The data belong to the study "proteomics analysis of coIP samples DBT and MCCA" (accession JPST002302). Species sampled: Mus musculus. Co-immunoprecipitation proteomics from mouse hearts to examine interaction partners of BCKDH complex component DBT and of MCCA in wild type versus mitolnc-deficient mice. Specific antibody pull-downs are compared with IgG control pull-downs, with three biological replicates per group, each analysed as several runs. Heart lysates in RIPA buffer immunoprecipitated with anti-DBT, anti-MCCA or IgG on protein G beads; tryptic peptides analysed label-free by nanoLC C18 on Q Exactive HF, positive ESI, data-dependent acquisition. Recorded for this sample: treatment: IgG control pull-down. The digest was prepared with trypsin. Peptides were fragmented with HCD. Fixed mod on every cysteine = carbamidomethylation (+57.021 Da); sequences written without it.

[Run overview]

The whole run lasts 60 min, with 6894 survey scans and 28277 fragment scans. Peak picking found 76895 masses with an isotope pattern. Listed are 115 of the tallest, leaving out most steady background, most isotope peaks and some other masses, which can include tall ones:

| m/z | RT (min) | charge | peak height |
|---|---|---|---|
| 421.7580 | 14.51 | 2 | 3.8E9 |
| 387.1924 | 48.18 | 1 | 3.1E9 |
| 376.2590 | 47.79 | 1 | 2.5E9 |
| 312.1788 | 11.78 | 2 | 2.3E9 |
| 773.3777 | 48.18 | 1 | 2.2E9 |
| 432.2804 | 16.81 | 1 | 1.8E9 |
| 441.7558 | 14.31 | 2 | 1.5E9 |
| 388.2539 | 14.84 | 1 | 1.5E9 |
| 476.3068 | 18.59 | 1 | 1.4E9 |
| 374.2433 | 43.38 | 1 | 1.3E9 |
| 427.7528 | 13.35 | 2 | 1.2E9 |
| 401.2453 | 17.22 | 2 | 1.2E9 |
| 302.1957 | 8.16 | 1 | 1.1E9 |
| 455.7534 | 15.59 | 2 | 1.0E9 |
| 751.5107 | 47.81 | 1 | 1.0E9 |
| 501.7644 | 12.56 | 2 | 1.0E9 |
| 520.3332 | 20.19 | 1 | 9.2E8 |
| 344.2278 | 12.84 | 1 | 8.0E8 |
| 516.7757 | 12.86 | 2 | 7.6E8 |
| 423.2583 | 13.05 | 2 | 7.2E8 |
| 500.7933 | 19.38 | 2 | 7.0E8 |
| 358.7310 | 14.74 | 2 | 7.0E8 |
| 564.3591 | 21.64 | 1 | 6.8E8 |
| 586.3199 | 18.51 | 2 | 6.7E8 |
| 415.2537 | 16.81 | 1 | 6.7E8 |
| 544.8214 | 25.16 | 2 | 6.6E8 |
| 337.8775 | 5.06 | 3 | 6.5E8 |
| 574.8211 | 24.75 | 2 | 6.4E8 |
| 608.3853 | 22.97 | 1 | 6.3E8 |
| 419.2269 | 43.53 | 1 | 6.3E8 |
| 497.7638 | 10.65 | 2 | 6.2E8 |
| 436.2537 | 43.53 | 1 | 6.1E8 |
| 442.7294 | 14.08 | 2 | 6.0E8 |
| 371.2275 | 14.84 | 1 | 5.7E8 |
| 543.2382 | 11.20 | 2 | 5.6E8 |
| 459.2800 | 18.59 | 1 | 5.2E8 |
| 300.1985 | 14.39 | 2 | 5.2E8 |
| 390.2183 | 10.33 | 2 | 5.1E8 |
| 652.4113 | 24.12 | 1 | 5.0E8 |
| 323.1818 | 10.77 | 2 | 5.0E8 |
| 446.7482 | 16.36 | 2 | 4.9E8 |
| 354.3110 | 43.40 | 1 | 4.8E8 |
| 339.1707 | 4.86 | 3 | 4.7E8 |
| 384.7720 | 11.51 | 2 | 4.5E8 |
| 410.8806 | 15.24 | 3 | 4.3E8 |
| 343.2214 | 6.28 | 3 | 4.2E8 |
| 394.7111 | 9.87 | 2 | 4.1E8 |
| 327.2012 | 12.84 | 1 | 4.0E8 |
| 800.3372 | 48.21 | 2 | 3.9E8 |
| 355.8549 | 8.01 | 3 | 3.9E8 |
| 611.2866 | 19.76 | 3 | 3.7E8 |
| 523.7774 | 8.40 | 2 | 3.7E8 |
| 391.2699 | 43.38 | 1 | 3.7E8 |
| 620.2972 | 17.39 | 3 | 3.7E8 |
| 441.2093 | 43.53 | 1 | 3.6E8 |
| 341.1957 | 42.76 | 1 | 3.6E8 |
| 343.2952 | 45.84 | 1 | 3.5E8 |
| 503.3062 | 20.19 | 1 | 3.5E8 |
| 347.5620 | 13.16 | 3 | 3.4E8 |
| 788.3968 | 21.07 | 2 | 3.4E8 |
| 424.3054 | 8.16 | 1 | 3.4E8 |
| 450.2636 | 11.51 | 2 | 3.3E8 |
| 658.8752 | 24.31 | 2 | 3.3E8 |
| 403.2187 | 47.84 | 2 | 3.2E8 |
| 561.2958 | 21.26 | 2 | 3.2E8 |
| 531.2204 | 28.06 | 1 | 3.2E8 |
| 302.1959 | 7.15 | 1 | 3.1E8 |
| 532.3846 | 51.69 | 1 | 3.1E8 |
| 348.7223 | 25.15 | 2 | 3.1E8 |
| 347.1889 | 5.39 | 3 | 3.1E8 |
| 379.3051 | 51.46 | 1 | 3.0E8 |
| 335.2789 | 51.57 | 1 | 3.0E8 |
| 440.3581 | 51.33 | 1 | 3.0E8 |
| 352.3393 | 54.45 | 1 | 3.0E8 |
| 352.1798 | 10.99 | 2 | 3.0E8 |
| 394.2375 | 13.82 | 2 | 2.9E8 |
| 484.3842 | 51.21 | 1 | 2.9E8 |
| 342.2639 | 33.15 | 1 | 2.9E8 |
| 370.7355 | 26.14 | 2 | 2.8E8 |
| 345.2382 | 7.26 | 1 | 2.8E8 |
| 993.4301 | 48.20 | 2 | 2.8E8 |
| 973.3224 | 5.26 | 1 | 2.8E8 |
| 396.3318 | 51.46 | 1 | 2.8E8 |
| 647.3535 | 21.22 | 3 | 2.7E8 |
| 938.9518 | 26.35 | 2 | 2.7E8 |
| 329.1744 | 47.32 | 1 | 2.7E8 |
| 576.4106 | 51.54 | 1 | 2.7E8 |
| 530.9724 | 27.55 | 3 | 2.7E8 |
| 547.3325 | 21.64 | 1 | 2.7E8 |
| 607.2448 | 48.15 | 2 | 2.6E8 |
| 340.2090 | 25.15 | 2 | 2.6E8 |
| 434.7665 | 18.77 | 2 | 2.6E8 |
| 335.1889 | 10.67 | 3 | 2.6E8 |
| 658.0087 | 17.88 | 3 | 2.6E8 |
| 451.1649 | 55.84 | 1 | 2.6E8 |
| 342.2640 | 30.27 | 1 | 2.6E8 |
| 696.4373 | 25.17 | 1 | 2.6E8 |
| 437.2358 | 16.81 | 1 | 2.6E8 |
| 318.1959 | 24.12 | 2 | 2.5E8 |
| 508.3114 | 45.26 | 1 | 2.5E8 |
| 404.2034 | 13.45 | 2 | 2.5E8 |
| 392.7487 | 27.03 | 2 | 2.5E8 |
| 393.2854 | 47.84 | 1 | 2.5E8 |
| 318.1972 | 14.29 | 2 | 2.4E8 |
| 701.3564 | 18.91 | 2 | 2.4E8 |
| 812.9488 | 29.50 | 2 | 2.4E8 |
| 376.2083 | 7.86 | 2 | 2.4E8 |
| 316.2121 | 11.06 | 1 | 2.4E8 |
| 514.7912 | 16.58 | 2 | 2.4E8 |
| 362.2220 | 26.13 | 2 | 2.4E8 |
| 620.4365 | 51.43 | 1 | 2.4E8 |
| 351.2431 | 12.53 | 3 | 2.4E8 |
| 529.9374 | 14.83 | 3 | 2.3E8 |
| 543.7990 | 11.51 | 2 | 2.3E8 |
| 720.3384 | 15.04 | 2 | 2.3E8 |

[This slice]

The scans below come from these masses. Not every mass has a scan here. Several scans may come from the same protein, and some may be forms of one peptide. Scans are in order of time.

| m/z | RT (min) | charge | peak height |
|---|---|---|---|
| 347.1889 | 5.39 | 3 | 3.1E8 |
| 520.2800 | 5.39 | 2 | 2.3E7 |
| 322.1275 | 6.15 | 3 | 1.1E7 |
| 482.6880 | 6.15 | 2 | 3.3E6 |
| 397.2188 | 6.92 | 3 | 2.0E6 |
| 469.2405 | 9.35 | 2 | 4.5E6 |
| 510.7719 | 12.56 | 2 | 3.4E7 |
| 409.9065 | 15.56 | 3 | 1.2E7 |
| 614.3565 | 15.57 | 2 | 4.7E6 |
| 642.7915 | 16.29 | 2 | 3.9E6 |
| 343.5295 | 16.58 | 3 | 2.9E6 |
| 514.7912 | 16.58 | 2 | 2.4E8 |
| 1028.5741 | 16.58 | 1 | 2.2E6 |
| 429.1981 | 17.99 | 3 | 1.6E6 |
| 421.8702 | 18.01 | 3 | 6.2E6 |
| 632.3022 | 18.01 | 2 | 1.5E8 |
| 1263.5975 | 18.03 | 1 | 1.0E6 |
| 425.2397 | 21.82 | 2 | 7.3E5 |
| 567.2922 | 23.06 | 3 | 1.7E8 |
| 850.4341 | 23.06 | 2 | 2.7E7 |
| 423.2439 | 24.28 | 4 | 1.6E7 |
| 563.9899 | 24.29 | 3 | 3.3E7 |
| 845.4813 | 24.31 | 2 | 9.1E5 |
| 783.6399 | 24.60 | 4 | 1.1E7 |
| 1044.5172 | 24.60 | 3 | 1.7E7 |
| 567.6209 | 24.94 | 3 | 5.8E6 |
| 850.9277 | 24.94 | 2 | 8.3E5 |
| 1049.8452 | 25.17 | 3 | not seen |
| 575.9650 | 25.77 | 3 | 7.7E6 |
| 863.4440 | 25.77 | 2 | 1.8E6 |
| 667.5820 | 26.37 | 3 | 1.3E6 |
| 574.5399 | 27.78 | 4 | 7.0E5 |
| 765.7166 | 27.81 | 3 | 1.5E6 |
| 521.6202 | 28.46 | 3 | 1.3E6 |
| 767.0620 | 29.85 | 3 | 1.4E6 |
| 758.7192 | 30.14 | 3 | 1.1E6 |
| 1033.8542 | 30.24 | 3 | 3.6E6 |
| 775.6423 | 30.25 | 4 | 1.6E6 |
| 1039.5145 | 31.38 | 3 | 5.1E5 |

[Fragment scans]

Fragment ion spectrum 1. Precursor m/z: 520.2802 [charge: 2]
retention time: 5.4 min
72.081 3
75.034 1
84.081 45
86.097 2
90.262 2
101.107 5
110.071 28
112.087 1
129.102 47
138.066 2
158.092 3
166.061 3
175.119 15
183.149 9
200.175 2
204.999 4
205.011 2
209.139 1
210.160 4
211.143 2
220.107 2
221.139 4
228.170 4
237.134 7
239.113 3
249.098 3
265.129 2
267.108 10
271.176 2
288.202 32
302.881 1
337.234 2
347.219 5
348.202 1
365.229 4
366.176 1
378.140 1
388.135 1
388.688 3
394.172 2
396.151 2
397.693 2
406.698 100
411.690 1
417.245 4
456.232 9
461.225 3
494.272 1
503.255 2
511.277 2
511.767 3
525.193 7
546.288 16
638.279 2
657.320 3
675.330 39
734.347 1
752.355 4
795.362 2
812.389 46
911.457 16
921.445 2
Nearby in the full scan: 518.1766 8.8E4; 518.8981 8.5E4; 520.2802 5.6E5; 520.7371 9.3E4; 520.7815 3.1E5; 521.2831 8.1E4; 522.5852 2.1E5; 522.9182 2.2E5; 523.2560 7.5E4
Annotated peaks:
406.698	y6++
812.389	y6
84.081	immonium K-NH3
675.330	y5
288.202	y2
110.071	immonium H
546.288	y4
911.457	y7
175.119	y1
267.108	int HE
456.232	y7++
237.134	int VH
525.193	int HEEE
101.107	a1
347.219	b3-H2O
417.245	y3
752.355	b6
210.160	b2-H2O
228.170	b2
365.229	b3
657.320	y5-H2O
72.081	immonium V
239.113	int HE-CO
158.092	y1-NH3
249.098	int HE-H2O
511.767	prec-NH3++
271.176	y2-NH3
200.175	a2
397.693	y6-H2O++
86.097	immonium L/I
337.234	a3
211.143	b2-NH3
396.151	int HEE
511.277	prec-H2O++
795.362	y6-NH3
209.139	int VH-CO
366.176	int VHE
734.347	b6-H2O
112.087	immonium R-NH3
494.272	b4
388.135	int EEE
378.140	int HEE-H2O
348.202	b3-NH3
Candidates:
* KVHEEEIR [confident]
Source protein: Desmin (Des, P31001)

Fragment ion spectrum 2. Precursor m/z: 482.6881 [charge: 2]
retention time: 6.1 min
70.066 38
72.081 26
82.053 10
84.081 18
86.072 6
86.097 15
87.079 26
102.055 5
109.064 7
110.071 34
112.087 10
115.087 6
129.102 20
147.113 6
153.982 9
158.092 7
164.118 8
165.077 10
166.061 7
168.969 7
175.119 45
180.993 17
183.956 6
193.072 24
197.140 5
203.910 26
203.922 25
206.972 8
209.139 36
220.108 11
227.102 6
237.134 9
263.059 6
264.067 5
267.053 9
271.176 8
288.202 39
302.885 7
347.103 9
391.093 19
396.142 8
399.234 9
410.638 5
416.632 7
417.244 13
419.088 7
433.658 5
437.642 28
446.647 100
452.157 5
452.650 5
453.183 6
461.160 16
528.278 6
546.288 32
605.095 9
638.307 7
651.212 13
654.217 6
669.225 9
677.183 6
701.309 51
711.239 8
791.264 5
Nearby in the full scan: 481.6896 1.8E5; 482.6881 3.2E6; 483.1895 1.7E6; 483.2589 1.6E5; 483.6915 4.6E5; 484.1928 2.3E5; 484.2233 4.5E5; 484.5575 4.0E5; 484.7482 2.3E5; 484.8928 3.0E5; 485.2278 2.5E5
Against scan 1, this peptide measures about 75.18 Da lighter. The peaks in common include scan 1's y1, y2, y3 and y4. Moved by the same mass: scan 1's b4 to 419.088 (b3 here).
Annotated peaks:
175.119	y1
288.202	y2
209.139	a2
110.071	immonium H
546.288	y4
72.081	immonium V
391.093	a3
86.097	immonium L/I
417.244	y3
112.087	immonium R-NH3
399.234	y3-H2O
237.134	b2
271.176	y2-NH3
419.088	b3
158.092	y1-NH3
528.278	y4-H2O
102.055	immonium E
Candidates:
* VHEEEIR, carrying an iron(III) ion in place of three protons (+52.911 Da) at an undetermined site [probable]
Source protein: Desmin (Des, P31001)

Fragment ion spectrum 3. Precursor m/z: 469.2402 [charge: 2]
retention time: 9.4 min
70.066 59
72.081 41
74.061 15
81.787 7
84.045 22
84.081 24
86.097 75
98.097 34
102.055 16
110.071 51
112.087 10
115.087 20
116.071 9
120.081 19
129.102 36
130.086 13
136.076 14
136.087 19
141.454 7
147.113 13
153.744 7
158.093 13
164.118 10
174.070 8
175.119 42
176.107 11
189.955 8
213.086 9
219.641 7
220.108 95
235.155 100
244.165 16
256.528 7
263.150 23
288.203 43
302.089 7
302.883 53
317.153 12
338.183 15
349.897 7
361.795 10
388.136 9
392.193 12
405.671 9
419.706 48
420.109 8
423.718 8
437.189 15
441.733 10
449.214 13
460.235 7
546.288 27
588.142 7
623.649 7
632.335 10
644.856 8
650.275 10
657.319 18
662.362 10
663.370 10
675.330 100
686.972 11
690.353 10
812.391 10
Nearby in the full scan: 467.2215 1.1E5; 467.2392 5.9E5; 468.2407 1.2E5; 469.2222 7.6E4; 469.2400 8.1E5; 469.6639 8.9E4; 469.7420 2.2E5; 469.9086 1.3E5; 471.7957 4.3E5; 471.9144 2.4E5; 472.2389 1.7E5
Relative to scan 2, this peptide measures about 26.90 Da lighter. The peaks in common include scan 2's y1, y2 and y4. Shifted by that mass: scan 2's b3 to 392.193.
Annotated peaks:
235.155	a2
675.330	y5
86.097	immonium L/I
110.071	immonium H
288.203	y2
175.119	y1
72.081	immonium V
98.097	a1
546.288	y4
263.150	b2
84.045	immonium E-H2O
657.319	y5-H2O
102.055	immonium E
158.093	y1-NH3
392.193	b3
812.391	y6
112.087	immonium R-NH3
650.275	b5
388.136	int EEE
460.235	prec-H2O++
Candidates:
* (+26)-VHEEEIR [likely]
Source protein: Desmin (Des, P31001), if the peptide is right

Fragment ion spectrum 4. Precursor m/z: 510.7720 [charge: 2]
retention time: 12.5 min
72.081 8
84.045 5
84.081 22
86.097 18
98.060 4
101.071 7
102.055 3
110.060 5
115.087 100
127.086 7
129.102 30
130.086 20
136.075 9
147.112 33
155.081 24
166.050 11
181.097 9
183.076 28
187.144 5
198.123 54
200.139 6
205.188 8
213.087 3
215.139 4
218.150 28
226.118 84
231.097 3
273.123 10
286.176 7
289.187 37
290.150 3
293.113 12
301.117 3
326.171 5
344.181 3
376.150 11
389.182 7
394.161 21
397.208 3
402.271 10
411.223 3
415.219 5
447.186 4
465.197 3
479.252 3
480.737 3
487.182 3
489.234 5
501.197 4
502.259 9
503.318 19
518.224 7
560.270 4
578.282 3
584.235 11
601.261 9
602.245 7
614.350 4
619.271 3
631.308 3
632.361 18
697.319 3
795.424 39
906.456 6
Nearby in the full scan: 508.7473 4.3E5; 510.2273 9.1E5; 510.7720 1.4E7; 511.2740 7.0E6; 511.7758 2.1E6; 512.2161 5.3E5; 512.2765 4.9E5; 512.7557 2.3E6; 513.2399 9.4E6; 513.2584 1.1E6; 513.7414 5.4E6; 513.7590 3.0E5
Annotated peaks:
226.118	b2
198.123	a2
795.424	y7
289.187	y3
147.112	y1
129.102	y1-H2O
218.150	y2
84.081	immonium K-NH3
394.161	int YET
130.086	y1-NH3
503.318	y5
632.361	y6
86.097	immonium L/I
293.113	int YE
376.150	int YET-H2O
402.271	y4
601.261	b5-H2O
502.259	prec-NH3++
136.075	immonium Y
602.245	b5-NH3
518.224	b4
286.176	int TIA
101.071	immonium Q
389.182	b3
906.456	y8-NH3
200.139	y2-H2O
326.171	int ETI-H2O
187.144	int TI-CO
415.219	int ETIA
84.045	immonium E-H2O
98.060	b1
215.139	int TI
614.350	y6-H2O
501.197	b4-NH3
619.271	b5
213.087	int ET-H2O
344.181	int ETI
231.097	int ET
102.055	immonium E
Candidates:
* (+26)-AQYETIAAK [probable]
Source protein: Desmin (Des, P31001)

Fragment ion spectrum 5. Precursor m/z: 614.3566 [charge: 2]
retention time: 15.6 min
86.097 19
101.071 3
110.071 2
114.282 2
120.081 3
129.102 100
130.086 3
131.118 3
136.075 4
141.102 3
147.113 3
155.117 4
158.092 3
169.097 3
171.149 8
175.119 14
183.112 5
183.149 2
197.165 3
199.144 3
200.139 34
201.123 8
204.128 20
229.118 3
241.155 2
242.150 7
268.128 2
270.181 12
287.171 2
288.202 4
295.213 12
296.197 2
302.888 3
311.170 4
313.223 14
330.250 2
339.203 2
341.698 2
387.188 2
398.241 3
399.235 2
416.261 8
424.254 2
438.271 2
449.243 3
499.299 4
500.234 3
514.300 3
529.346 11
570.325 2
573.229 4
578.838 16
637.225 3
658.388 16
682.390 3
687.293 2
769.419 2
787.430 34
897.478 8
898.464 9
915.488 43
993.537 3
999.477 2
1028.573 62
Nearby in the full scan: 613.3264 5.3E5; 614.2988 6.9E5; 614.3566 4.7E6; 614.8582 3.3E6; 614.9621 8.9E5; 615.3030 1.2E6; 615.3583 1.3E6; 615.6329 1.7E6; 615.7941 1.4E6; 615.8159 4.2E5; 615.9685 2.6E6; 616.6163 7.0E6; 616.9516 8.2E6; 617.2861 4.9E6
Annotated peaks:
1028.573	y8
915.488	y7
787.430	y6
200.139	b2
86.097	immonium L/I
578.838	y9++
658.388	y5
175.119	y1
313.223	b3
295.213	b3-H2O
529.346	y4
898.464	y7-NH3
897.478	y7-H2O
416.261	y3
242.150	int LQ
183.112	b2-NH3
288.202	y2
449.243	y7-H2O++
101.071	immonium Q
500.234	int LQEE
158.092	y1-NH3
570.325	b5
769.419	y6-H2O
296.197	b3-NH3
424.254	b4-NH3
399.235	y3-NH3
Candidates:
* AKLQEEIQLR [confident]
Source protein: Desmin (Des, P31001)

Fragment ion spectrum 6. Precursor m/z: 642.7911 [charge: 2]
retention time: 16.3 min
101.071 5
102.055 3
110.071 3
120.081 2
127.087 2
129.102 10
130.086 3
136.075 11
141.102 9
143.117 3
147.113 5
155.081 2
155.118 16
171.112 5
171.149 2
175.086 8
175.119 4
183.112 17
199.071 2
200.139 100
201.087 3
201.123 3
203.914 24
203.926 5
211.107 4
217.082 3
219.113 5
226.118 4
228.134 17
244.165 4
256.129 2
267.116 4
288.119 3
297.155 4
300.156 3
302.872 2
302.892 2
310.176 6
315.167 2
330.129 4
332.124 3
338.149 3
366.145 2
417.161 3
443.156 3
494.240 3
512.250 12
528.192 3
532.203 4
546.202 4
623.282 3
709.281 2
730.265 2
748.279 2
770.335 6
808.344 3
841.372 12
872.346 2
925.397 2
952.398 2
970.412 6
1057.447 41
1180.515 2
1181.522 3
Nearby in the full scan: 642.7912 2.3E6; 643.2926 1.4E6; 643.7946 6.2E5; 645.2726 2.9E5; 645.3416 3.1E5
Annotated peaks:
200.139	a2
1057.447	y8
228.134	b2
183.112	int IS-H2O
841.372	y6
512.250	y3
136.075	immonium Y
129.102	y1-H2O
310.176	y2
970.412	y7
770.335	y5
147.113	y1
211.107	b2-NH3
297.155	b3-H2O
330.129	int EAE
532.203	int AEEW(ox)
130.086	y1-NH3
494.240	y3-H2O
338.149	int W(ox)Y-CO
217.082	int SE
623.282	y4-H2O
332.124	int EW(ox)
417.161	int SEAE
288.119	int SEA
102.055	immonium E
201.087	int EA
201.123	int IS
315.167	b3
952.398	y7-H2O
366.145	int W(ox)Y
199.071	int SE-H2O
Candidates:
* NISEAEEW(ox)YK [probable]
Source protein: Desmin (Des, P31001)

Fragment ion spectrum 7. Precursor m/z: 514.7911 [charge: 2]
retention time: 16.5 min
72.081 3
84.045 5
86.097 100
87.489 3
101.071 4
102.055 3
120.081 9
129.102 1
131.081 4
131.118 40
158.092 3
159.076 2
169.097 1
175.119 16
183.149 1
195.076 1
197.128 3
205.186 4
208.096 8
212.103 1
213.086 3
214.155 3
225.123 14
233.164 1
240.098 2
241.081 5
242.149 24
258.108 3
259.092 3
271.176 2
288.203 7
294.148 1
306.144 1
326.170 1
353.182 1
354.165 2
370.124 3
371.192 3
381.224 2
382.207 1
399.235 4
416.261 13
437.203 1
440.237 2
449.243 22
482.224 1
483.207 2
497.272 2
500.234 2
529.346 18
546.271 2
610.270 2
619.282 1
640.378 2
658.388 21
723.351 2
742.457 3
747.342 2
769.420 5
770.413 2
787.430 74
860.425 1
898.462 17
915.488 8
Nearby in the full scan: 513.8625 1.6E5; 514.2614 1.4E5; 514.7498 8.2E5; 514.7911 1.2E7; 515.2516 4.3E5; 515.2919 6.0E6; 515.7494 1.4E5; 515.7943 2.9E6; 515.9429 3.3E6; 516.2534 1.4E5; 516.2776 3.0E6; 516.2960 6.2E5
Compared with scan 5, this peptide measures about 199.13 Da lighter. The peaks in common include that scan's y1, y2, y3, y4, y5, y6 and y7. Moved by the same mass: that scan's b5 to 371.192 (b3 here).
Annotated peaks:
86.097	immonium L/I
787.430	y6
242.149	b2
449.243	y7-H2O++
658.388	y5
529.346	y4
898.462	y7-NH3
175.119	y1
225.123	b2-NH3
416.261	y3
915.488	y7
288.203	y2
84.045	immonium E-H2O
769.420	y6-H2O
241.081	int EE-H2O
399.235	y3-NH3
101.071	immonium Q
371.192	b3
214.155	a2
158.092	y1-NH3
259.092	int EE
102.055	immonium E
258.108	int QE
640.378	y5-H2O
271.176	y2-NH3
500.234	b4
354.165	b3-NH3
483.207	b4-NH3
240.098	int QE-H2O
482.224	b4-H2O
353.182	b3-H2O
Candidates:
* LQEEIQLR [confident]
Source protein: Desmin (Des, P31001)

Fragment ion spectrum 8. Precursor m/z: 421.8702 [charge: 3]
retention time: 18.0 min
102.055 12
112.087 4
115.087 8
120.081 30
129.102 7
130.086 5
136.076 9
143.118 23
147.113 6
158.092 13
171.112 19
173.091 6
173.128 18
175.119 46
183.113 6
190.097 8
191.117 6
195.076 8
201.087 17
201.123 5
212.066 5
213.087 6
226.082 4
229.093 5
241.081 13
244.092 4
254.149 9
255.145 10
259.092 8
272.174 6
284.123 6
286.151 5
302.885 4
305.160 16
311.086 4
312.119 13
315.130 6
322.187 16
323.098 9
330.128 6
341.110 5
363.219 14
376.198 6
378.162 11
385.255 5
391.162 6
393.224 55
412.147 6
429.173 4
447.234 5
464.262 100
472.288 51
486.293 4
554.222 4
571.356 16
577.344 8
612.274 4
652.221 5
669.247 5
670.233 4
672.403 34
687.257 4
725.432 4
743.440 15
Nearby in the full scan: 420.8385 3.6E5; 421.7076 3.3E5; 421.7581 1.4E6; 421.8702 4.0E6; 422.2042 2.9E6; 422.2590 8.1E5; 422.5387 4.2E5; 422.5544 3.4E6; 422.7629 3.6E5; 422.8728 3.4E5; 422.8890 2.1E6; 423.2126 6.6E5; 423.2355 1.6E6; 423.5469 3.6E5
Annotated peaks:
464.262	y4
393.224	y3
175.119	y1
120.081	immonium F
201.087	int EA
305.160	y2-NH3
322.187	y2
312.119	b3-H2O
158.092	y1-NH3
241.081	b2-H2O
102.055	a1
577.344	y5
259.092	b2
330.128	b3
315.130	int AEN
376.198	y3-NH3
173.091	int EA-CO
669.247	b6-H2O
229.093	int NN
447.234	y4-NH3
687.257	b6
670.233	b6-NH3
244.092	int EN
112.087	immonium R-NH3
226.082	int EN-H2O
429.173	int AENN
Candidates:
* EEAENNLAAFR [confident]
Source protein: Desmin (Des, P31001)
Probably co-isolated: VATVSLPR (2+, m/z 421.76): b2 171.112, y3 385.255, y4 472.288, y5 571.356, y6 672.403, y7 743.440

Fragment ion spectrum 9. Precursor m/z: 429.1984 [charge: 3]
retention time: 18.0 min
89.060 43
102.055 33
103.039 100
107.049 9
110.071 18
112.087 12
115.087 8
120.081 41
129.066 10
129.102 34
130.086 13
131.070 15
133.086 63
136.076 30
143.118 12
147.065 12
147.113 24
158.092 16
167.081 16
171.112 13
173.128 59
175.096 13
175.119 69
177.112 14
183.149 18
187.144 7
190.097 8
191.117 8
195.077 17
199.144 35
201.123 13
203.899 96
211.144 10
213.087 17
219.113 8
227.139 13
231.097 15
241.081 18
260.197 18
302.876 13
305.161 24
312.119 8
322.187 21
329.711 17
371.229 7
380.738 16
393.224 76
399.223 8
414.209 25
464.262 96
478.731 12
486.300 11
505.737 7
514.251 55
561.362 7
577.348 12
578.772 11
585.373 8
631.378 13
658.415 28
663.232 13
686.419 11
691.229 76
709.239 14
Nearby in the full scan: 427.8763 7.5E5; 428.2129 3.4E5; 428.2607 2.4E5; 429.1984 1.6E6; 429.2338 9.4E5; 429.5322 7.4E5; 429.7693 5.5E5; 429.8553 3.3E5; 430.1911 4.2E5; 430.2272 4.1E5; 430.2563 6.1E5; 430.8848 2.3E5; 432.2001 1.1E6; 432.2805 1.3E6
Relative to scan 8, this peptide measures about 21.98 Da heavier. Shared peaks include scan 8's y1, y2, y3, y4 and y5. Moved by the same mass: scan 8's b6 to 709.239.
Annotated peaks:
464.262	y4
393.224	y3
691.229	b6-H2O
175.119	y1
514.251	y9++
120.081	immonium F
102.055	a1
305.161	y2-NH3
322.187	y2
241.081	b2-H2O
158.092	y1-NH3
231.097	a2
709.239	b6
478.731	y8++
112.087	immonium R-NH3
577.348	y5
578.772	y10++
312.119	b3-H2O
505.737	y9-NH3++
Candidates:
* EEAENNLAAFR, carrying a sodium ion in place of a proton (+21.982 Da) at an undetermined site [probable]
Source protein: Desmin (Des, P31001)

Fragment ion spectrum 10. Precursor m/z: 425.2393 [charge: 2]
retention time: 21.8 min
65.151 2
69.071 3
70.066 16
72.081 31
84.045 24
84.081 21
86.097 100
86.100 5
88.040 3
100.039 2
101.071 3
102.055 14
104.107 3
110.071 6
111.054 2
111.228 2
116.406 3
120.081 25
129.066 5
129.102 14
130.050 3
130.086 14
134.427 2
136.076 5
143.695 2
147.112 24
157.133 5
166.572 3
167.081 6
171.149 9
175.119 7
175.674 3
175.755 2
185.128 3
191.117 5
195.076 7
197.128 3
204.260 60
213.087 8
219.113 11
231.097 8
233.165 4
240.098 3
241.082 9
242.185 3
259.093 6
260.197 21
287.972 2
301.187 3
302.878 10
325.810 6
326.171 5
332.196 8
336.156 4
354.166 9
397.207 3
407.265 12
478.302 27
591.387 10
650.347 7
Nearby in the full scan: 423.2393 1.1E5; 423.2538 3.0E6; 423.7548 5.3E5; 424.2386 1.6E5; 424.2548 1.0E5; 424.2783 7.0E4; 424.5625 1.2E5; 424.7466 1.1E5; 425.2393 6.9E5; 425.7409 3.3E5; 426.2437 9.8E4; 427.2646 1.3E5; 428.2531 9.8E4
Annotated peaks:
86.097	immonium L/I
478.302	y4
120.081	immonium F
147.112	y1
84.045	immonium E-H2O
84.081	immonium K-NH3
260.197	y2
129.102	y1-H2O
102.055	a1
130.086	y1-NH3
407.265	y3
219.113	int AF
591.387	y5
241.082	b2-H2O
354.166	b3-H2O
332.196	int LAF
231.097	a2
259.093	b2
191.117	int AF-CO
157.133	int LA-CO
242.185	y2-H2O
185.128	int LA
Candidates:
* EELAFLK [possible]
* EEIAFLK [possible]
Source protein: Desmin (Des, P31001) (or a close relative)

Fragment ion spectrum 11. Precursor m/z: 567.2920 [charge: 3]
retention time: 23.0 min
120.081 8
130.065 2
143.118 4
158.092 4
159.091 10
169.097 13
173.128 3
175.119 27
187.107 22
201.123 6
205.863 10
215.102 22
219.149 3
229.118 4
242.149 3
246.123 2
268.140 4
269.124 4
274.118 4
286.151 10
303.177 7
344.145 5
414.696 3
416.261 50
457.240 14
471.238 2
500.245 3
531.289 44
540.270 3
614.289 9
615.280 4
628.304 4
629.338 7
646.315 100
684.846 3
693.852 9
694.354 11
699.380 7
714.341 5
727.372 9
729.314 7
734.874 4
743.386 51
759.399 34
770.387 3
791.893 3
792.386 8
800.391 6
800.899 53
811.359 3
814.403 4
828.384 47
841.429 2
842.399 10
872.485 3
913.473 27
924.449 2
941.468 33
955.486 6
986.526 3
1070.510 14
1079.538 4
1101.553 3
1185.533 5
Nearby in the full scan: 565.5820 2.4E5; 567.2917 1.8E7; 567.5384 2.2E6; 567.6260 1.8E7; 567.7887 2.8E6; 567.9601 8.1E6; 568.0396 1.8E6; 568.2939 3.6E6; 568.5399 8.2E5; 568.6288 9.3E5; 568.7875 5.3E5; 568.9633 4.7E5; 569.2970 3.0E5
Annotated peaks:
646.315	y5
800.899	y13++
743.386	y12++
416.261	y3
828.384	b7
531.289	y4
759.399	y6
941.468	b8
913.473	a8
175.119	y1
187.107	a2
215.102	b2
694.354	y11++ isotope
286.151	y2-NH3
693.852	y11++
792.386	y13-NH3++
303.177	y2
201.123	int VE-CO
800.391	a7
714.341	b6
344.145	int DVE
734.874	y12-NH3++
628.304	y5-H2O
158.092	y1-NH3
229.118	int VE
1101.553	y9
414.696	b7++
872.485	y7
986.526	y8
500.245	int DVER
811.359	b7-NH3
684.846	y11-H2O++
791.893	y13-H2O++
242.149	int LQ
924.449	b8-NH3
471.238	b8++
Candidates:
* VDVERDNLIDDLQR [confident]
Source protein: Desmin (Des, P31001)

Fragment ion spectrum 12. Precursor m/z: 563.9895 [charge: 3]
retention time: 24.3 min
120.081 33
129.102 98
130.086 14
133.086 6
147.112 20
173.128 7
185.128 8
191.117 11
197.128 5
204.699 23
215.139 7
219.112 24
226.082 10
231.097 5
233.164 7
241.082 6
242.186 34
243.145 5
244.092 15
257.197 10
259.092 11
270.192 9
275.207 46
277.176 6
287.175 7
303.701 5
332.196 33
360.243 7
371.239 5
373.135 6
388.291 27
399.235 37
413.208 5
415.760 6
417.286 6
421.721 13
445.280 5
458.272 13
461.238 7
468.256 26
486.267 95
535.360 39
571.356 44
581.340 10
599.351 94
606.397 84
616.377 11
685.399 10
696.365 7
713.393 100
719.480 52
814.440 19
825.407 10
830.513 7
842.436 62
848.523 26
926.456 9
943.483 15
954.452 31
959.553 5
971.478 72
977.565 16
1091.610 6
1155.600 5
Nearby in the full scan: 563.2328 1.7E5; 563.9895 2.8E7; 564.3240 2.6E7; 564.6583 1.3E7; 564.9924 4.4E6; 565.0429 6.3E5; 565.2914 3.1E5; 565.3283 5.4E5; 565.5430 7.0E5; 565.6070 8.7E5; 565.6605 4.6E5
Annotated peaks:
713.393	b6
129.102	y1-H2O
486.267	b4
599.351	b5
606.397	y5
971.478	b8
842.436	b7
719.480	y6
275.207	y2
571.356	a5
535.360	y4
399.235	b3
242.186	int LK
332.196	int IAF
120.081	immonium F
954.452	b8-NH3
388.291	y3
848.523	y7
468.256	b4-H2O
219.112	int AF
147.112	y1
814.440	a7
977.565	y8
943.483	a8
244.092	int NE
130.086	y1-NH3
458.272	a4
421.721	b7++
259.092	int EE
191.117	b3-H2O++
685.399	a6
825.407	b7-NH3
226.082	int NE-H2O
581.340	b5-H2O
257.197	y2-H2O
270.192	b2
185.128	int IA
830.513	y7-H2O
360.243	y6++
461.238	int EIAF
696.365	b6-NH3
373.135	int NEE
1091.610	y9
241.082	int EE-H2O
415.760	y7-H2O++
445.280	int IAFL
1155.600	b10
959.553	y8-H2O
413.208	b7-NH3++
371.239	a3
231.097	int EE-CO
303.701	y5++
Candidates:
* RIESLNEEIAFLKK [confident]
Source protein: Desmin (Des, P31001)

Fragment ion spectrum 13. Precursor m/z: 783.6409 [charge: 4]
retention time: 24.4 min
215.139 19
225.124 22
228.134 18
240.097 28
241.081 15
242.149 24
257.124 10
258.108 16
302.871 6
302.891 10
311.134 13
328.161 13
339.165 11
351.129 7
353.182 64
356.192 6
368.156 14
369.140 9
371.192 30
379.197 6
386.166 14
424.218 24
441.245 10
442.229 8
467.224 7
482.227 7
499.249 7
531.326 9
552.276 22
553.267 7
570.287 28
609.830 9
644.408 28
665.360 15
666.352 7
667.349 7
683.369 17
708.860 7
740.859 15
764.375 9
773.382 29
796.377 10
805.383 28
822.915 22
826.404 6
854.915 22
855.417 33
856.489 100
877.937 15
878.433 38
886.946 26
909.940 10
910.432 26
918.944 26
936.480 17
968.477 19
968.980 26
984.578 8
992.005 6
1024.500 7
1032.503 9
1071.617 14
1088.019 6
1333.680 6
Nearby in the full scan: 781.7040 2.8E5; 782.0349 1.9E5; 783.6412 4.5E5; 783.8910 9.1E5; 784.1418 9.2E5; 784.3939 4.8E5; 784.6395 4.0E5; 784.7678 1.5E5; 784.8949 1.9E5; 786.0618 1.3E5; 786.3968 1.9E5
Annotated peaks:
856.489	y8
353.182	b3-H2O
855.417	y15++ isotope
371.192	b3
773.382	y14-CH4SO++
570.287	b5
805.383	y14++
240.097	int QE-H2O
644.408	y6
886.946	y16-CH4SO++
968.980	y17++ isotope
918.944	y16++
910.432	y16-NH3++
424.218	b4-H2O
242.149	int LQ
854.915	y15++
552.276	b5-H2O
822.915	y15-CH4SO++
225.124	b2-H2O
968.477	y17++
215.139	a2
228.134	int QV
683.369	b6
936.480	y17-CH4SO++
258.108	int QE
665.360	b6-H2O
740.859	y13++
386.166	int QEQ
1071.617	y10
368.156	int QEQ-H2O
328.161	int QAQ
441.245	int LQAQ
257.124	int QQ
796.377	y14-H2O++
909.940	y16-H2O++
531.326	y5
1032.503	y18++
609.830	y11++
984.578	y9
442.229	b4
667.349	y12++
553.267	b5-NH3
708.860	y13-CH4SO++
499.249	int QLQE
666.352	b6-NH3
1088.019	y19-NH3++
1333.680	y12
356.192	int QQV
Candidates:
* ELQAQLQEQQVQVEM(ox)DM(ox)SKPDLTAALR [confident]
Source protein: Desmin (Des, P31001)

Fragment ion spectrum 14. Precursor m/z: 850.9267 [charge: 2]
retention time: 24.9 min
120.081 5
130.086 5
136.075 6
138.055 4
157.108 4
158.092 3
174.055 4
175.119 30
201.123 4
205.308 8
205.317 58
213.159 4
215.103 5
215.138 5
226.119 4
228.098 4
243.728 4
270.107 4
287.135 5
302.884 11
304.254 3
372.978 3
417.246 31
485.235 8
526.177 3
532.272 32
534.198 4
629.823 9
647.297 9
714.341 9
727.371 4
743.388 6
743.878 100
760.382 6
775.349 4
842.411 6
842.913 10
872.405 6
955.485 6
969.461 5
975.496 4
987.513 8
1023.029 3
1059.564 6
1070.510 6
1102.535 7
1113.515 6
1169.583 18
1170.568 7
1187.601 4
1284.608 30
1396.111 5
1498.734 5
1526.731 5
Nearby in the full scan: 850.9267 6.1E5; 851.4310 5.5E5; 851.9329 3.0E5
Against scan 11, this peptide measures about 0.98 Da heavier. Recurring here: that scan's b2, b6 and y1. Shifted by that mass: that scan's y3 to 417.246, y4 to 532.272, y5 to 647.297, y6 to 760.382, y8 to 987.513.
Annotated peaks:
743.878	y12++
532.272	y4
417.246	y3
175.119	y1
1284.608	b11
1169.583	b10
842.913	prec-NH3++ isotope
629.823	y10++
714.341	b6
647.297	y5
987.513	y8
1102.535	y9
760.382	y6
842.411	prec-NH3++
287.135	y2-NH3
1526.731	b13
1498.734	a13
215.103	b2
157.108	y1-H2O
158.092	y1-NH3
Candidates:
* VDVERDNLIDDLQ(deam)R [confident]
Source protein: Desmin (Des, P31001)

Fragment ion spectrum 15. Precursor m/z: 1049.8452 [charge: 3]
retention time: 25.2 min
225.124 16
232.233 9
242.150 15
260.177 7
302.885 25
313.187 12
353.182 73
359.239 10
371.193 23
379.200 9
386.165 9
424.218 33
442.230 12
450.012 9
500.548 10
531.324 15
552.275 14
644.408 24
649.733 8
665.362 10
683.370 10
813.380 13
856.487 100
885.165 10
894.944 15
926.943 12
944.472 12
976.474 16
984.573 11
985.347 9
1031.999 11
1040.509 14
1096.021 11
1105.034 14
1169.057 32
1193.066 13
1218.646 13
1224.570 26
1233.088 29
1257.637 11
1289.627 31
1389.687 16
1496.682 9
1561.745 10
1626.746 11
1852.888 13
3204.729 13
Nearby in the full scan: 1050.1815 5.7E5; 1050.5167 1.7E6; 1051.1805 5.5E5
Against scan 13, this peptide measures about 15.98 Da heavier. Shared peaks include that scan's b3, b4, b6, y5, y6, y8 and y9. Moved by the same mass, divided by the ion's charge: scan 13's y14++ to 813.380, y16++ to 926.943, y17++ to 976.474, y18++ to 1040.509.
Annotated peaks:
856.487	y8
353.182	b3-H2O
424.218	b4-H2O
1169.057	y20++
1289.627	y22++
1233.088	y21++
1224.570	y21-NH3++
644.408	y6
371.193	b3
976.474	y17++
225.124	b2-H2O
894.944	y16-CH4SO++
531.324	y5
242.150	int LQ
1040.509	y18++
552.275	b5-H2O
1218.646	y11
813.380	y14++
1852.888	y16
944.472	y17-CH4SO++
442.230	b4
313.187	int LQA
926.943	y16++
1096.021	y19-NH3++
984.573	y9
1031.999	y18-NH3++
665.362	b6-H2O
359.239	y3
683.370	b6
1561.745	y14-CH4SO
386.165	int QEQ
Candidates:
* ELQAQLQEQQVQVEM(diox)DM(ox)SKPDLTAALR [probable]
Source protein: Desmin (Des, P31001)

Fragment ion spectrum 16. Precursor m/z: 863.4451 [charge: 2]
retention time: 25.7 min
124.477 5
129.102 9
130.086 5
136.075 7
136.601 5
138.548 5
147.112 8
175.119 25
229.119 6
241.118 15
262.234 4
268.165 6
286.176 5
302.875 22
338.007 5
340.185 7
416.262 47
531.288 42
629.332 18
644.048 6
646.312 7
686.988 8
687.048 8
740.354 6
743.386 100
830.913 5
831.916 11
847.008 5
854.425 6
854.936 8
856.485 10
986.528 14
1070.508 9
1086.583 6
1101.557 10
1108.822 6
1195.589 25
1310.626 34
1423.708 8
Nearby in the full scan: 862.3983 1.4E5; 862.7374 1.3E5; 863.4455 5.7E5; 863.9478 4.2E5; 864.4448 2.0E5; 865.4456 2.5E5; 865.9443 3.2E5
Against scan 11, the neutral mass is about 26.02 Da heavier. Shared peaks include that scan's y1, y3, y4, y5, y8, y9 and y12++. Shifted by that mass: that scan's b2 to 241.118, b6 to 740.354.
Annotated peaks:
743.386	y12++
416.262	y3
531.288	y4
1310.626	b11
175.119	y1
1195.589	b10
629.332	y10++
241.118	b2
986.528	y8
1101.557	y9
854.936	prec-NH3++
1423.708	b12
646.312	y5
340.185	b3
740.354	b6
229.119	int VE
Candidates:
* (+26)-VDVERDNLIDDLQR [probable]
Source protein: Desmin (Des, P31001)

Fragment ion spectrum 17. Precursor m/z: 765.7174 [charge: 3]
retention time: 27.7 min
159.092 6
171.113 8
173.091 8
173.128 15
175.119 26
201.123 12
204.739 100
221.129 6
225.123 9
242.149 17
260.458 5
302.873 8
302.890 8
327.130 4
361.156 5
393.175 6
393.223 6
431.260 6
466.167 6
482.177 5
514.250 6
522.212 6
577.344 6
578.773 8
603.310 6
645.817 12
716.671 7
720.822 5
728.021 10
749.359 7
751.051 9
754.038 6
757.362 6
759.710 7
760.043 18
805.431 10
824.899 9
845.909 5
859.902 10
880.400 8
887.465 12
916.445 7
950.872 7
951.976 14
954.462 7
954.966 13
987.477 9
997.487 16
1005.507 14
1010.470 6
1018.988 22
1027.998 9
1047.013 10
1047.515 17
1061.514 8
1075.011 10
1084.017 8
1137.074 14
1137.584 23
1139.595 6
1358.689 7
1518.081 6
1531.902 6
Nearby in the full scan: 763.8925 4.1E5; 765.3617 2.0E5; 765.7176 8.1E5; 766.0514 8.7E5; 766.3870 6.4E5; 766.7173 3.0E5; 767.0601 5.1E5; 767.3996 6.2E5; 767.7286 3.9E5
Relative to scan 9, this peptide measures about 1009.56 Da heavier. The peaks in common include scan 9's y1, y3 and y5.
Annotated peaks:
175.119	y1
1018.988	y17-NH3++
760.043	prec-NH3+++
242.149	b2
1005.507	y9
887.465	y15++
645.817	b10++
728.021	y18+++
805.431	y7
859.902	b14++
225.123	b2-NH3
987.477	b17++
916.445	b15++
759.710	prec-H2O+++
393.223	y3
393.175	b3
577.344	y5
522.212	b4
Candidates:
* LQEEIQLREEAENNLAAFR with a sodium ion in place of a proton (+21.982 Da); the site is not settled [probable]
Source protein: Desmin (Des, P31001)

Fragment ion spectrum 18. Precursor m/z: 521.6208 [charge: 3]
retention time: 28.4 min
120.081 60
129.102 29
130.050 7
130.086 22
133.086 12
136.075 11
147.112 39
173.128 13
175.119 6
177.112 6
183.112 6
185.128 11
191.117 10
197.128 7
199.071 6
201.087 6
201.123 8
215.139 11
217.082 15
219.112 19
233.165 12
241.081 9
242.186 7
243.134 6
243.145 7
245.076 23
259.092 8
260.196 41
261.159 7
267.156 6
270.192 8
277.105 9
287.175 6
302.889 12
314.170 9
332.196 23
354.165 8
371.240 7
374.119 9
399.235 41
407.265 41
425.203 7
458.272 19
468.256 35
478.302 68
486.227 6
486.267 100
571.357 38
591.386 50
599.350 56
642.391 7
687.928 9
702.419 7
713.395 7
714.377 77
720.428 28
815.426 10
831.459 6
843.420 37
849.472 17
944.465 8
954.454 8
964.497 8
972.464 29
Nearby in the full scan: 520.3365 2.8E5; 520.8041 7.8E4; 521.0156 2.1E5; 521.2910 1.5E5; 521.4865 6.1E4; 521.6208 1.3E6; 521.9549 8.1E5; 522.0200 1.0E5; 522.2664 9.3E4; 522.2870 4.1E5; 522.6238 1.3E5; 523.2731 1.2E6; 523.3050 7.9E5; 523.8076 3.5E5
Relative to scan 12, this peptide measures about 127.11 Da lighter. Shared peaks include scan 12's b2, b3, b4, b5 and y1. Moved by the same mass: scan 12's y9 to 964.497 (y8 here).
Annotated peaks:
486.267	b4
714.377	b6
478.302	y4
120.081	immonium F
599.350	b5
591.386	y5
407.265	y3
260.196	y2
399.235	b3
147.112	y1
571.357	a5
843.420	b7
468.256	b4-H2O
972.464	b8
129.102	y1-H2O
720.428	y6
245.076	int N(deam)E
332.196	int IAF
130.086	y1-NH3
458.272	a4
219.112	int AF
849.472	y7
217.082	int ES
173.128	int SL-CO
233.165	int FL-CO
215.139	int IE-CO
185.128	int IA
191.117	b3-H2O++
815.426	a7
241.081	int EE-H2O
314.170	int EIA
374.119	int N(deam)EE
944.465	a8
201.123	int SL
270.192	b2
964.497	y8
954.454	b8-H2O
259.092	int EE
242.186	y2-H2O
702.419	y6-H2O
261.159	int FL
371.240	a3
831.459	y7-H2O
243.134	int IE
183.112	int SL-H2O
199.071	int ES-H2O
Candidates:
* RIESLN(deam)EEIAFLK [confident]
Source protein: Desmin (Des, P31001)

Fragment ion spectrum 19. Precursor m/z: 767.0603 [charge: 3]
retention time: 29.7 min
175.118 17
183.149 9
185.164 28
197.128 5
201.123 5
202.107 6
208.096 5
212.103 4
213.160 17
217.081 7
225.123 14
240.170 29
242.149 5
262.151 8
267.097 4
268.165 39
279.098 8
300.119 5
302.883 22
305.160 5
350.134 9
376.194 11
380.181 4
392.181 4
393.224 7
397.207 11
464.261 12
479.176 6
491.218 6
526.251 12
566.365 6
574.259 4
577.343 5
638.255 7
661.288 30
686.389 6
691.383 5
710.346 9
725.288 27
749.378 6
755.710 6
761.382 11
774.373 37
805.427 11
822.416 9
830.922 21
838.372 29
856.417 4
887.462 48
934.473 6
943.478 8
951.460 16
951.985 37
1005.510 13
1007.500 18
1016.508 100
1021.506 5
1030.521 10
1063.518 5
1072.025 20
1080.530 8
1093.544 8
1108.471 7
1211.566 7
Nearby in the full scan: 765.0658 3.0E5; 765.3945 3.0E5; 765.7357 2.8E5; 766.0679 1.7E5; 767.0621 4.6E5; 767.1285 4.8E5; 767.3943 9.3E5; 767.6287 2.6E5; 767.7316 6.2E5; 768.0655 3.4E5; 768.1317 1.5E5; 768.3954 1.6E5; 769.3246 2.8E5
Relative to scan 17, the neutral mass is about 4.03 Da heavier. Shared peaks include that scan's y1, y3, y5, y7, y9 and y15++. Shifted by that mass: scan 17's b3 to 397.207, b4 to 526.251.
Annotated peaks:
1016.508	y17++
887.462	y15++
268.165	b2
951.985	y16++
240.170	a2
830.922	y14++
1072.025	y18-NH3++
1007.500	y17-H2O++
175.118	y1
1005.510	y9
526.251	b4
464.261	y4
397.207	b3
761.382	prec-NH3+++
376.194	y3-NH3
805.427	y7
822.416	y14-NH3++
710.346	y12++
1080.530	y18++
943.478	y16-NH3++
393.224	y3
934.473	y8
749.378	b6-H2O
691.383	y6
242.149	int IQ
577.343	y5
305.160	y2-NH3
380.181	b3-NH3
Candidates:
* (+26)-LQEEIQLREEAENNLAAFR [likely]
Source protein: Desmin (Des, P31001), if the peptide is right

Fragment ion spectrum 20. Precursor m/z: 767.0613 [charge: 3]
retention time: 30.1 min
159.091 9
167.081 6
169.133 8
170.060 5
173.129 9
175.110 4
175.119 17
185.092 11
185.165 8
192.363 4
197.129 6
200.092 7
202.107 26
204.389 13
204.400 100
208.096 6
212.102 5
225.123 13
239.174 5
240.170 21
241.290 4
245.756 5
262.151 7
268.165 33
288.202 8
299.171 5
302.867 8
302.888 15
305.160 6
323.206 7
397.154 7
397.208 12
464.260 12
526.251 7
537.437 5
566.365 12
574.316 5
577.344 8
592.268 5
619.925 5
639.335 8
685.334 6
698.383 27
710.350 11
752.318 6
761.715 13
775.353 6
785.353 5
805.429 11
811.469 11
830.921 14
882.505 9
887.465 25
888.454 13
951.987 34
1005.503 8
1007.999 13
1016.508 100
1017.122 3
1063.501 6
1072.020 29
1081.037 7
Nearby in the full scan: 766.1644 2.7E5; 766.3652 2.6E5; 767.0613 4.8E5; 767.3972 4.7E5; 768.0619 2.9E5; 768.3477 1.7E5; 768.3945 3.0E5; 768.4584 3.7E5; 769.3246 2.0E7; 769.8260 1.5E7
Against scan 17, this peptide measures about 4.03 Da heavier. Recurring here: that scan's y1, y5, y7, y9 and y15++. Moved by the same mass: scan 17's b3 to 397.208, b4 to 526.251.
Annotated peaks:
1016.508	y17++
951.987	y16++
268.165	b2
1072.020	y18-NH3++
887.465	y15++
240.170	a2
175.119	y1
830.921	y14++
1007.999	y17-NH3++
464.260	y4
397.208	b3
710.350	y12++
805.429	y7
577.344	y5
639.335	b5
1005.503	y9
526.251	b4
305.160	y2-NH3
299.171	int NLA
Candidates:
* (+26)-LQEEIQLREEAENNLAAFR [probable]
Source protein: Desmin (Des, P31001)

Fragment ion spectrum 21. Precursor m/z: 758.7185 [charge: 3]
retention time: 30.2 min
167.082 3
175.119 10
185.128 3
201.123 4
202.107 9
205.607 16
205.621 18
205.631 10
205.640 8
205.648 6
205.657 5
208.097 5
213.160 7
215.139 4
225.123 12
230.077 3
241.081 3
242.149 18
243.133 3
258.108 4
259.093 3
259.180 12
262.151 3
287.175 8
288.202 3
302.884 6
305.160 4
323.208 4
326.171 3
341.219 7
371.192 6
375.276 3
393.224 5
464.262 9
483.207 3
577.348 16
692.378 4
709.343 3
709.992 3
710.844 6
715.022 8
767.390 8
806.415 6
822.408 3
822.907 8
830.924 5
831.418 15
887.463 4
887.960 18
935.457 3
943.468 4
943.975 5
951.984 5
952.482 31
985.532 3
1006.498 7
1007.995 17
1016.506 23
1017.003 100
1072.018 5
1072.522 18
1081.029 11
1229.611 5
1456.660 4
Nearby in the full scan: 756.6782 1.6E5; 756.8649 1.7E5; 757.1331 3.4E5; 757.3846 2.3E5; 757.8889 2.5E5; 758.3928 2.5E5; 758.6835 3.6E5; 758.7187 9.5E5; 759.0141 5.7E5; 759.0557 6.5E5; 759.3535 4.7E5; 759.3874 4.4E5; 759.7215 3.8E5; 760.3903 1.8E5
Against scan 17, this peptide measures about 21.00 Da lighter. The peaks in common include scan 17's b2, y1, y3 and y5.
Annotated peaks:
1017.003	y17++
952.482	y16++
242.149	b2
1072.522	y18-NH3++
887.960	y15++
1007.995	y17-H2O++
577.348	y5
831.418	y14++
225.123	b2-NH3
1081.029	y18++
175.119	y1
464.262	y4
822.907	y14-NH3++
767.390	y13++
1006.498	y9
371.192	b3
806.415	y7
710.844	y12++
1072.018	y18-H2O++
943.975	y16-NH3++
393.224	y3
305.160	y2-NH3
258.108	int QE
215.139	int EI-CO
943.468	y16-H2O++
692.378	y6
243.133	int EI
259.093	int EE
241.081	int EE-H2O
935.457	y8
822.408	y14-H2O++
483.207	b4-NH3
230.077	int NN(deam)
185.128	int LA
Candidates:
* LQEEIQLREEAENN(deam)LAAFR [probable]
Source protein: Desmin (Des, P31001)

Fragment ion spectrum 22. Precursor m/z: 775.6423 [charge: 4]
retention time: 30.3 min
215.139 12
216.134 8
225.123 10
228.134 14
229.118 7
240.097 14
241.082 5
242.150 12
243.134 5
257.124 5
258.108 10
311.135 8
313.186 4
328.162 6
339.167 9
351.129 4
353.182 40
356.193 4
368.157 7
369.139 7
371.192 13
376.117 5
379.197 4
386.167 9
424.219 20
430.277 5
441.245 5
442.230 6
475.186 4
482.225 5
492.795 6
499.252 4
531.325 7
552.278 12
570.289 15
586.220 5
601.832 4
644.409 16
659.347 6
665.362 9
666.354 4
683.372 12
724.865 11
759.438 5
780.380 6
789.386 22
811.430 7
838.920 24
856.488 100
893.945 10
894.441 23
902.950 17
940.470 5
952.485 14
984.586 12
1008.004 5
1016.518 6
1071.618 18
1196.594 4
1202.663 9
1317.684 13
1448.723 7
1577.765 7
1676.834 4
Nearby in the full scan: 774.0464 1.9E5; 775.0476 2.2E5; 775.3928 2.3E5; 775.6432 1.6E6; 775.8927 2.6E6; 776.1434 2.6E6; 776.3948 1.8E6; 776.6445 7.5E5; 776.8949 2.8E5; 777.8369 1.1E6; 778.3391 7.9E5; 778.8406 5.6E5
Relative to scan 13, this peptide measures about 31.99 Da lighter. Recurring here: scan 13's b4, b5, b6, y5, y6, y8, y9 and y10. Shifted by that mass, divided by the ion's charge: that scan's y13++ to 724.865, y14++ to 789.386, y15++ to 838.920, y16++ to 902.950, y17++ to 952.485.
Annotated peaks:
856.488	y8
353.182	b3-H2O
838.920	y15++
894.441	y16-NH3++
789.386	y14++
424.219	b4-H2O
1071.618	y10
902.950	y16++
644.409	y6
570.289	b5
240.097	int QE-H2O
228.134	int QV
952.485	y17++
371.192	b3
1317.684	y12
215.139	a2
683.372	b6
984.586	y9
552.278	b5-H2O
242.150	int LQ
724.865	y13++
258.108	int QE
225.123	b2-H2O
893.945	y16-H2O++
665.362	b6-H2O
386.167	int QEQ
1202.663	y11
216.134	int SK
1448.723	y13
368.157	int QEQ-H2O
811.430	b7
531.325	y5
229.118	int VE
1577.765	y14
492.795	y9++
328.162	int QAQ
442.230	b4
780.380	y14-H2O++
659.347	y12++
1016.518	y18++
257.124	int QQ
376.117	int EMD
441.245	int LQAQ
759.438	y7
1008.004	y18-NH3++
430.277	y4
243.134	b2
940.470	b8
1196.594	b10
499.252	int QLQE
1676.834	y15
356.193	int QQV
313.186	int LQA
475.186	int VEMD
601.832	y11++
Candidates:
* ELQAQLQEQQVQVEMDMSKPDLTAALR [confident]
Source protein: Desmin (Des, P31001)

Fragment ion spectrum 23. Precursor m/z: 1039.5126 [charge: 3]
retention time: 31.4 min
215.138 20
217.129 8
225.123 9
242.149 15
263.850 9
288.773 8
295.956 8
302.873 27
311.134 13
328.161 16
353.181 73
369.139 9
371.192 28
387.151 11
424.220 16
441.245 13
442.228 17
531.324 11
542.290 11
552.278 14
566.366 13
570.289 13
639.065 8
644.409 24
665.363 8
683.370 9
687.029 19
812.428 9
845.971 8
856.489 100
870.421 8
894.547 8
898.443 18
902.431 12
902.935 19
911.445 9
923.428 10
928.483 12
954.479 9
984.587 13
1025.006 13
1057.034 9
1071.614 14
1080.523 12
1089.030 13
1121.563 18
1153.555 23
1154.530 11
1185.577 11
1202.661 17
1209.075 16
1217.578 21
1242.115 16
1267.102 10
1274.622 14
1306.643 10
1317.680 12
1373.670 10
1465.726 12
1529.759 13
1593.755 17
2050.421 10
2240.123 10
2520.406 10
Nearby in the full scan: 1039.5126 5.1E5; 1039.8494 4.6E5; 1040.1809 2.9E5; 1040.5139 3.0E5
Against scan 13, this peptide measures about 15.02 Da lighter. Shared peaks include scan 13's b4, b5, b6, y5, y6, y8, y9 and y10. Moved by the same mass, divided by the ion's charge: that scan's y16++ to 911.445, y18++ to 1025.006.
Annotated peaks:
856.489	y8
353.181	b3-H2O
371.192	b3
644.409	y6
1153.555	y20++
1217.578	y21++
215.138	a2
902.935	y16-NH3++
1593.755	y14
442.228	b4
1202.661	y11
424.220	b4-H2O
1209.075	y21-NH3++
328.161	int QAQ
242.149	int LQ
1071.614	y10
552.278	b5-H2O
1089.030	y19++
441.245	int LQAQ
570.289	b5
1529.759	y14-CH4SO
1025.006	y18++
984.587	y9
902.431	y16-H2O++
1080.523	y19-NH3++
1317.680	y12
531.324	y5
542.290	a5
1185.577	y21-CH4SO++
1373.670	y24++
225.123	b2-H2O
683.370	b6
1057.034	y19-CH4SO++
911.445	y16++
665.363	b6-H2O
Candidates:
* ELQAQLQEQQVQ(deam)VEM(ox)DMSKPDLTAALR [likely]
* ELQAQLQEQQ(deam)VQVEM(ox)DMSKPDLTAALR [unlikely]
Source protein: Desmin (Des, P31001)

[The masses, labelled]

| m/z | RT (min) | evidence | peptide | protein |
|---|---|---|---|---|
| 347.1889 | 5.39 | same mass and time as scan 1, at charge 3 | KVHEEEIR | Des |
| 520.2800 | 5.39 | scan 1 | KVHEEEIR | Des |
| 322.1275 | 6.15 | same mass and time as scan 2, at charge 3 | VHEEEIR with an iron(III) ion in place of three protons (+52.911 Da); the site is not settled | Des |
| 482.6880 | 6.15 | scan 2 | VHEEEIR with an iron(III) ion in place of three protons (+52.911 Da) (unlocalised) | Des |
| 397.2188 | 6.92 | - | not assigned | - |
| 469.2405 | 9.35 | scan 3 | (+26)-VHEEEIR (uncertain) | Des, if the peptide is right |
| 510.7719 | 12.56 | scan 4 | (+26)-AQYETIAAK | Des |
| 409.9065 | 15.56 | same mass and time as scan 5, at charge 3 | AKLQEEIQLR | Des |
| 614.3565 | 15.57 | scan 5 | AKLQEEIQLR | Des |
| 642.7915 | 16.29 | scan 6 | NISEAEEW(ox)YK | Des |
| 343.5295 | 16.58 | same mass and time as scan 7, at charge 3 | LQEEIQLR | Des |
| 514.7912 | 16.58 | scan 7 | LQEEIQLR | Des |
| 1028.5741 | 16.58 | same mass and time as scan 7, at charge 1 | LQEEIQLR | Des |
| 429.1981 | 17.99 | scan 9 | EEAENNLAAFR plus a sodium ion in place of a proton (+21.982 Da), site not determined | Des |
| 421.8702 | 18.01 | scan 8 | EEAENNLAAFR | Des |
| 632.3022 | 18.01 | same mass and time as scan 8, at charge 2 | EEAENNLAAFR | Des |
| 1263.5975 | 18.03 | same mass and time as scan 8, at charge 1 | EEAENNLAAFR | Des |
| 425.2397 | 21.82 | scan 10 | EELAFLK (I or L uncertain) | Des (or a close relative) |
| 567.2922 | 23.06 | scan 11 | VDVERDNLIDDLQR | Des |
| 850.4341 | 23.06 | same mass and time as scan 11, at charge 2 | VDVERDNLIDDLQR | Des |
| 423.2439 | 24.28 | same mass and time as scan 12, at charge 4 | RIESLNEEIAFLKK | Des |
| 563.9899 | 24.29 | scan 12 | RIESLNEEIAFLKK | Des |
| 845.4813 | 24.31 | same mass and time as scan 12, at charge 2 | RIESLNEEIAFLKK | Des |
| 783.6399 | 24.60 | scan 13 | ELQAQLQEQQVQVEM(ox)DM(ox)SKPDLTAALR | Des |
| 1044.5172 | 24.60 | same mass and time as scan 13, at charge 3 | ELQAQLQEQQVQVEM(ox)DM(ox)SKPDLTAALR | Des |
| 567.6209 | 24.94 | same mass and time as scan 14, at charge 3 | VDVERDNLIDDLQ(deam)R | Des |
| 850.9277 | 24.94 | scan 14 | VDVERDNLIDDLQ(deam)R | Des |
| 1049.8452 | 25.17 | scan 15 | ELQAQLQEQQVQVEM(diox)DM(ox)SKPDLTAALR | Des |
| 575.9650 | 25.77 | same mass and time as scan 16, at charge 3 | (+26)-VDVERDNLIDDLQR | Des |
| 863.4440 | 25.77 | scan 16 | (+26)-VDVERDNLIDDLQR | Des |
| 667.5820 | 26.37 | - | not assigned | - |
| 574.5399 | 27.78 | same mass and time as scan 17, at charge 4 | LQEEIQLREEAENNLAAFR, carrying a sodium ion in place of a proton (+21.982 Da) at an undetermined site | Des |
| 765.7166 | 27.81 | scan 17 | LQEEIQLREEAENNLAAFR with a sodium ion in place of a proton (+21.982 Da); the site is not settled | Des |
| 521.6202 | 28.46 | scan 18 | RIESLN(deam)EEIAFLK | Des |
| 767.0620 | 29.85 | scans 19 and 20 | (+26)-LQEEIQLREEAENNLAAFR | Des |
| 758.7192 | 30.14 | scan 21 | LQEEIQLREEAENN(deam)LAAFR | Des |
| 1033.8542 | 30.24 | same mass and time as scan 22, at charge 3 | ELQAQLQEQQVQVEMDMSKPDLTAALR | Des |
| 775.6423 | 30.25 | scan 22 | ELQAQLQEQQVQVEMDMSKPDLTAALR | Des |
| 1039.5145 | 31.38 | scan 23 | ELQAQLQEQQVQ(deam)VEM(ox)DMSKPDLTAALR (site uncertain) | Des |

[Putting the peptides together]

- Scans 1, 2, 4, 5, 6, 7, 8, 9, 10, 11, 12, 13, 14, 15, 16, 17, 18, 20, 21, 22 and 23: 13 peptides of Desmin (Des, P31001). These scans cover residues 175-188, 191-211, 227-274 and 278-296 of its 469 residues. 1 of the peptides could also come from a close relative. Scans 3 and 19 may belong here too.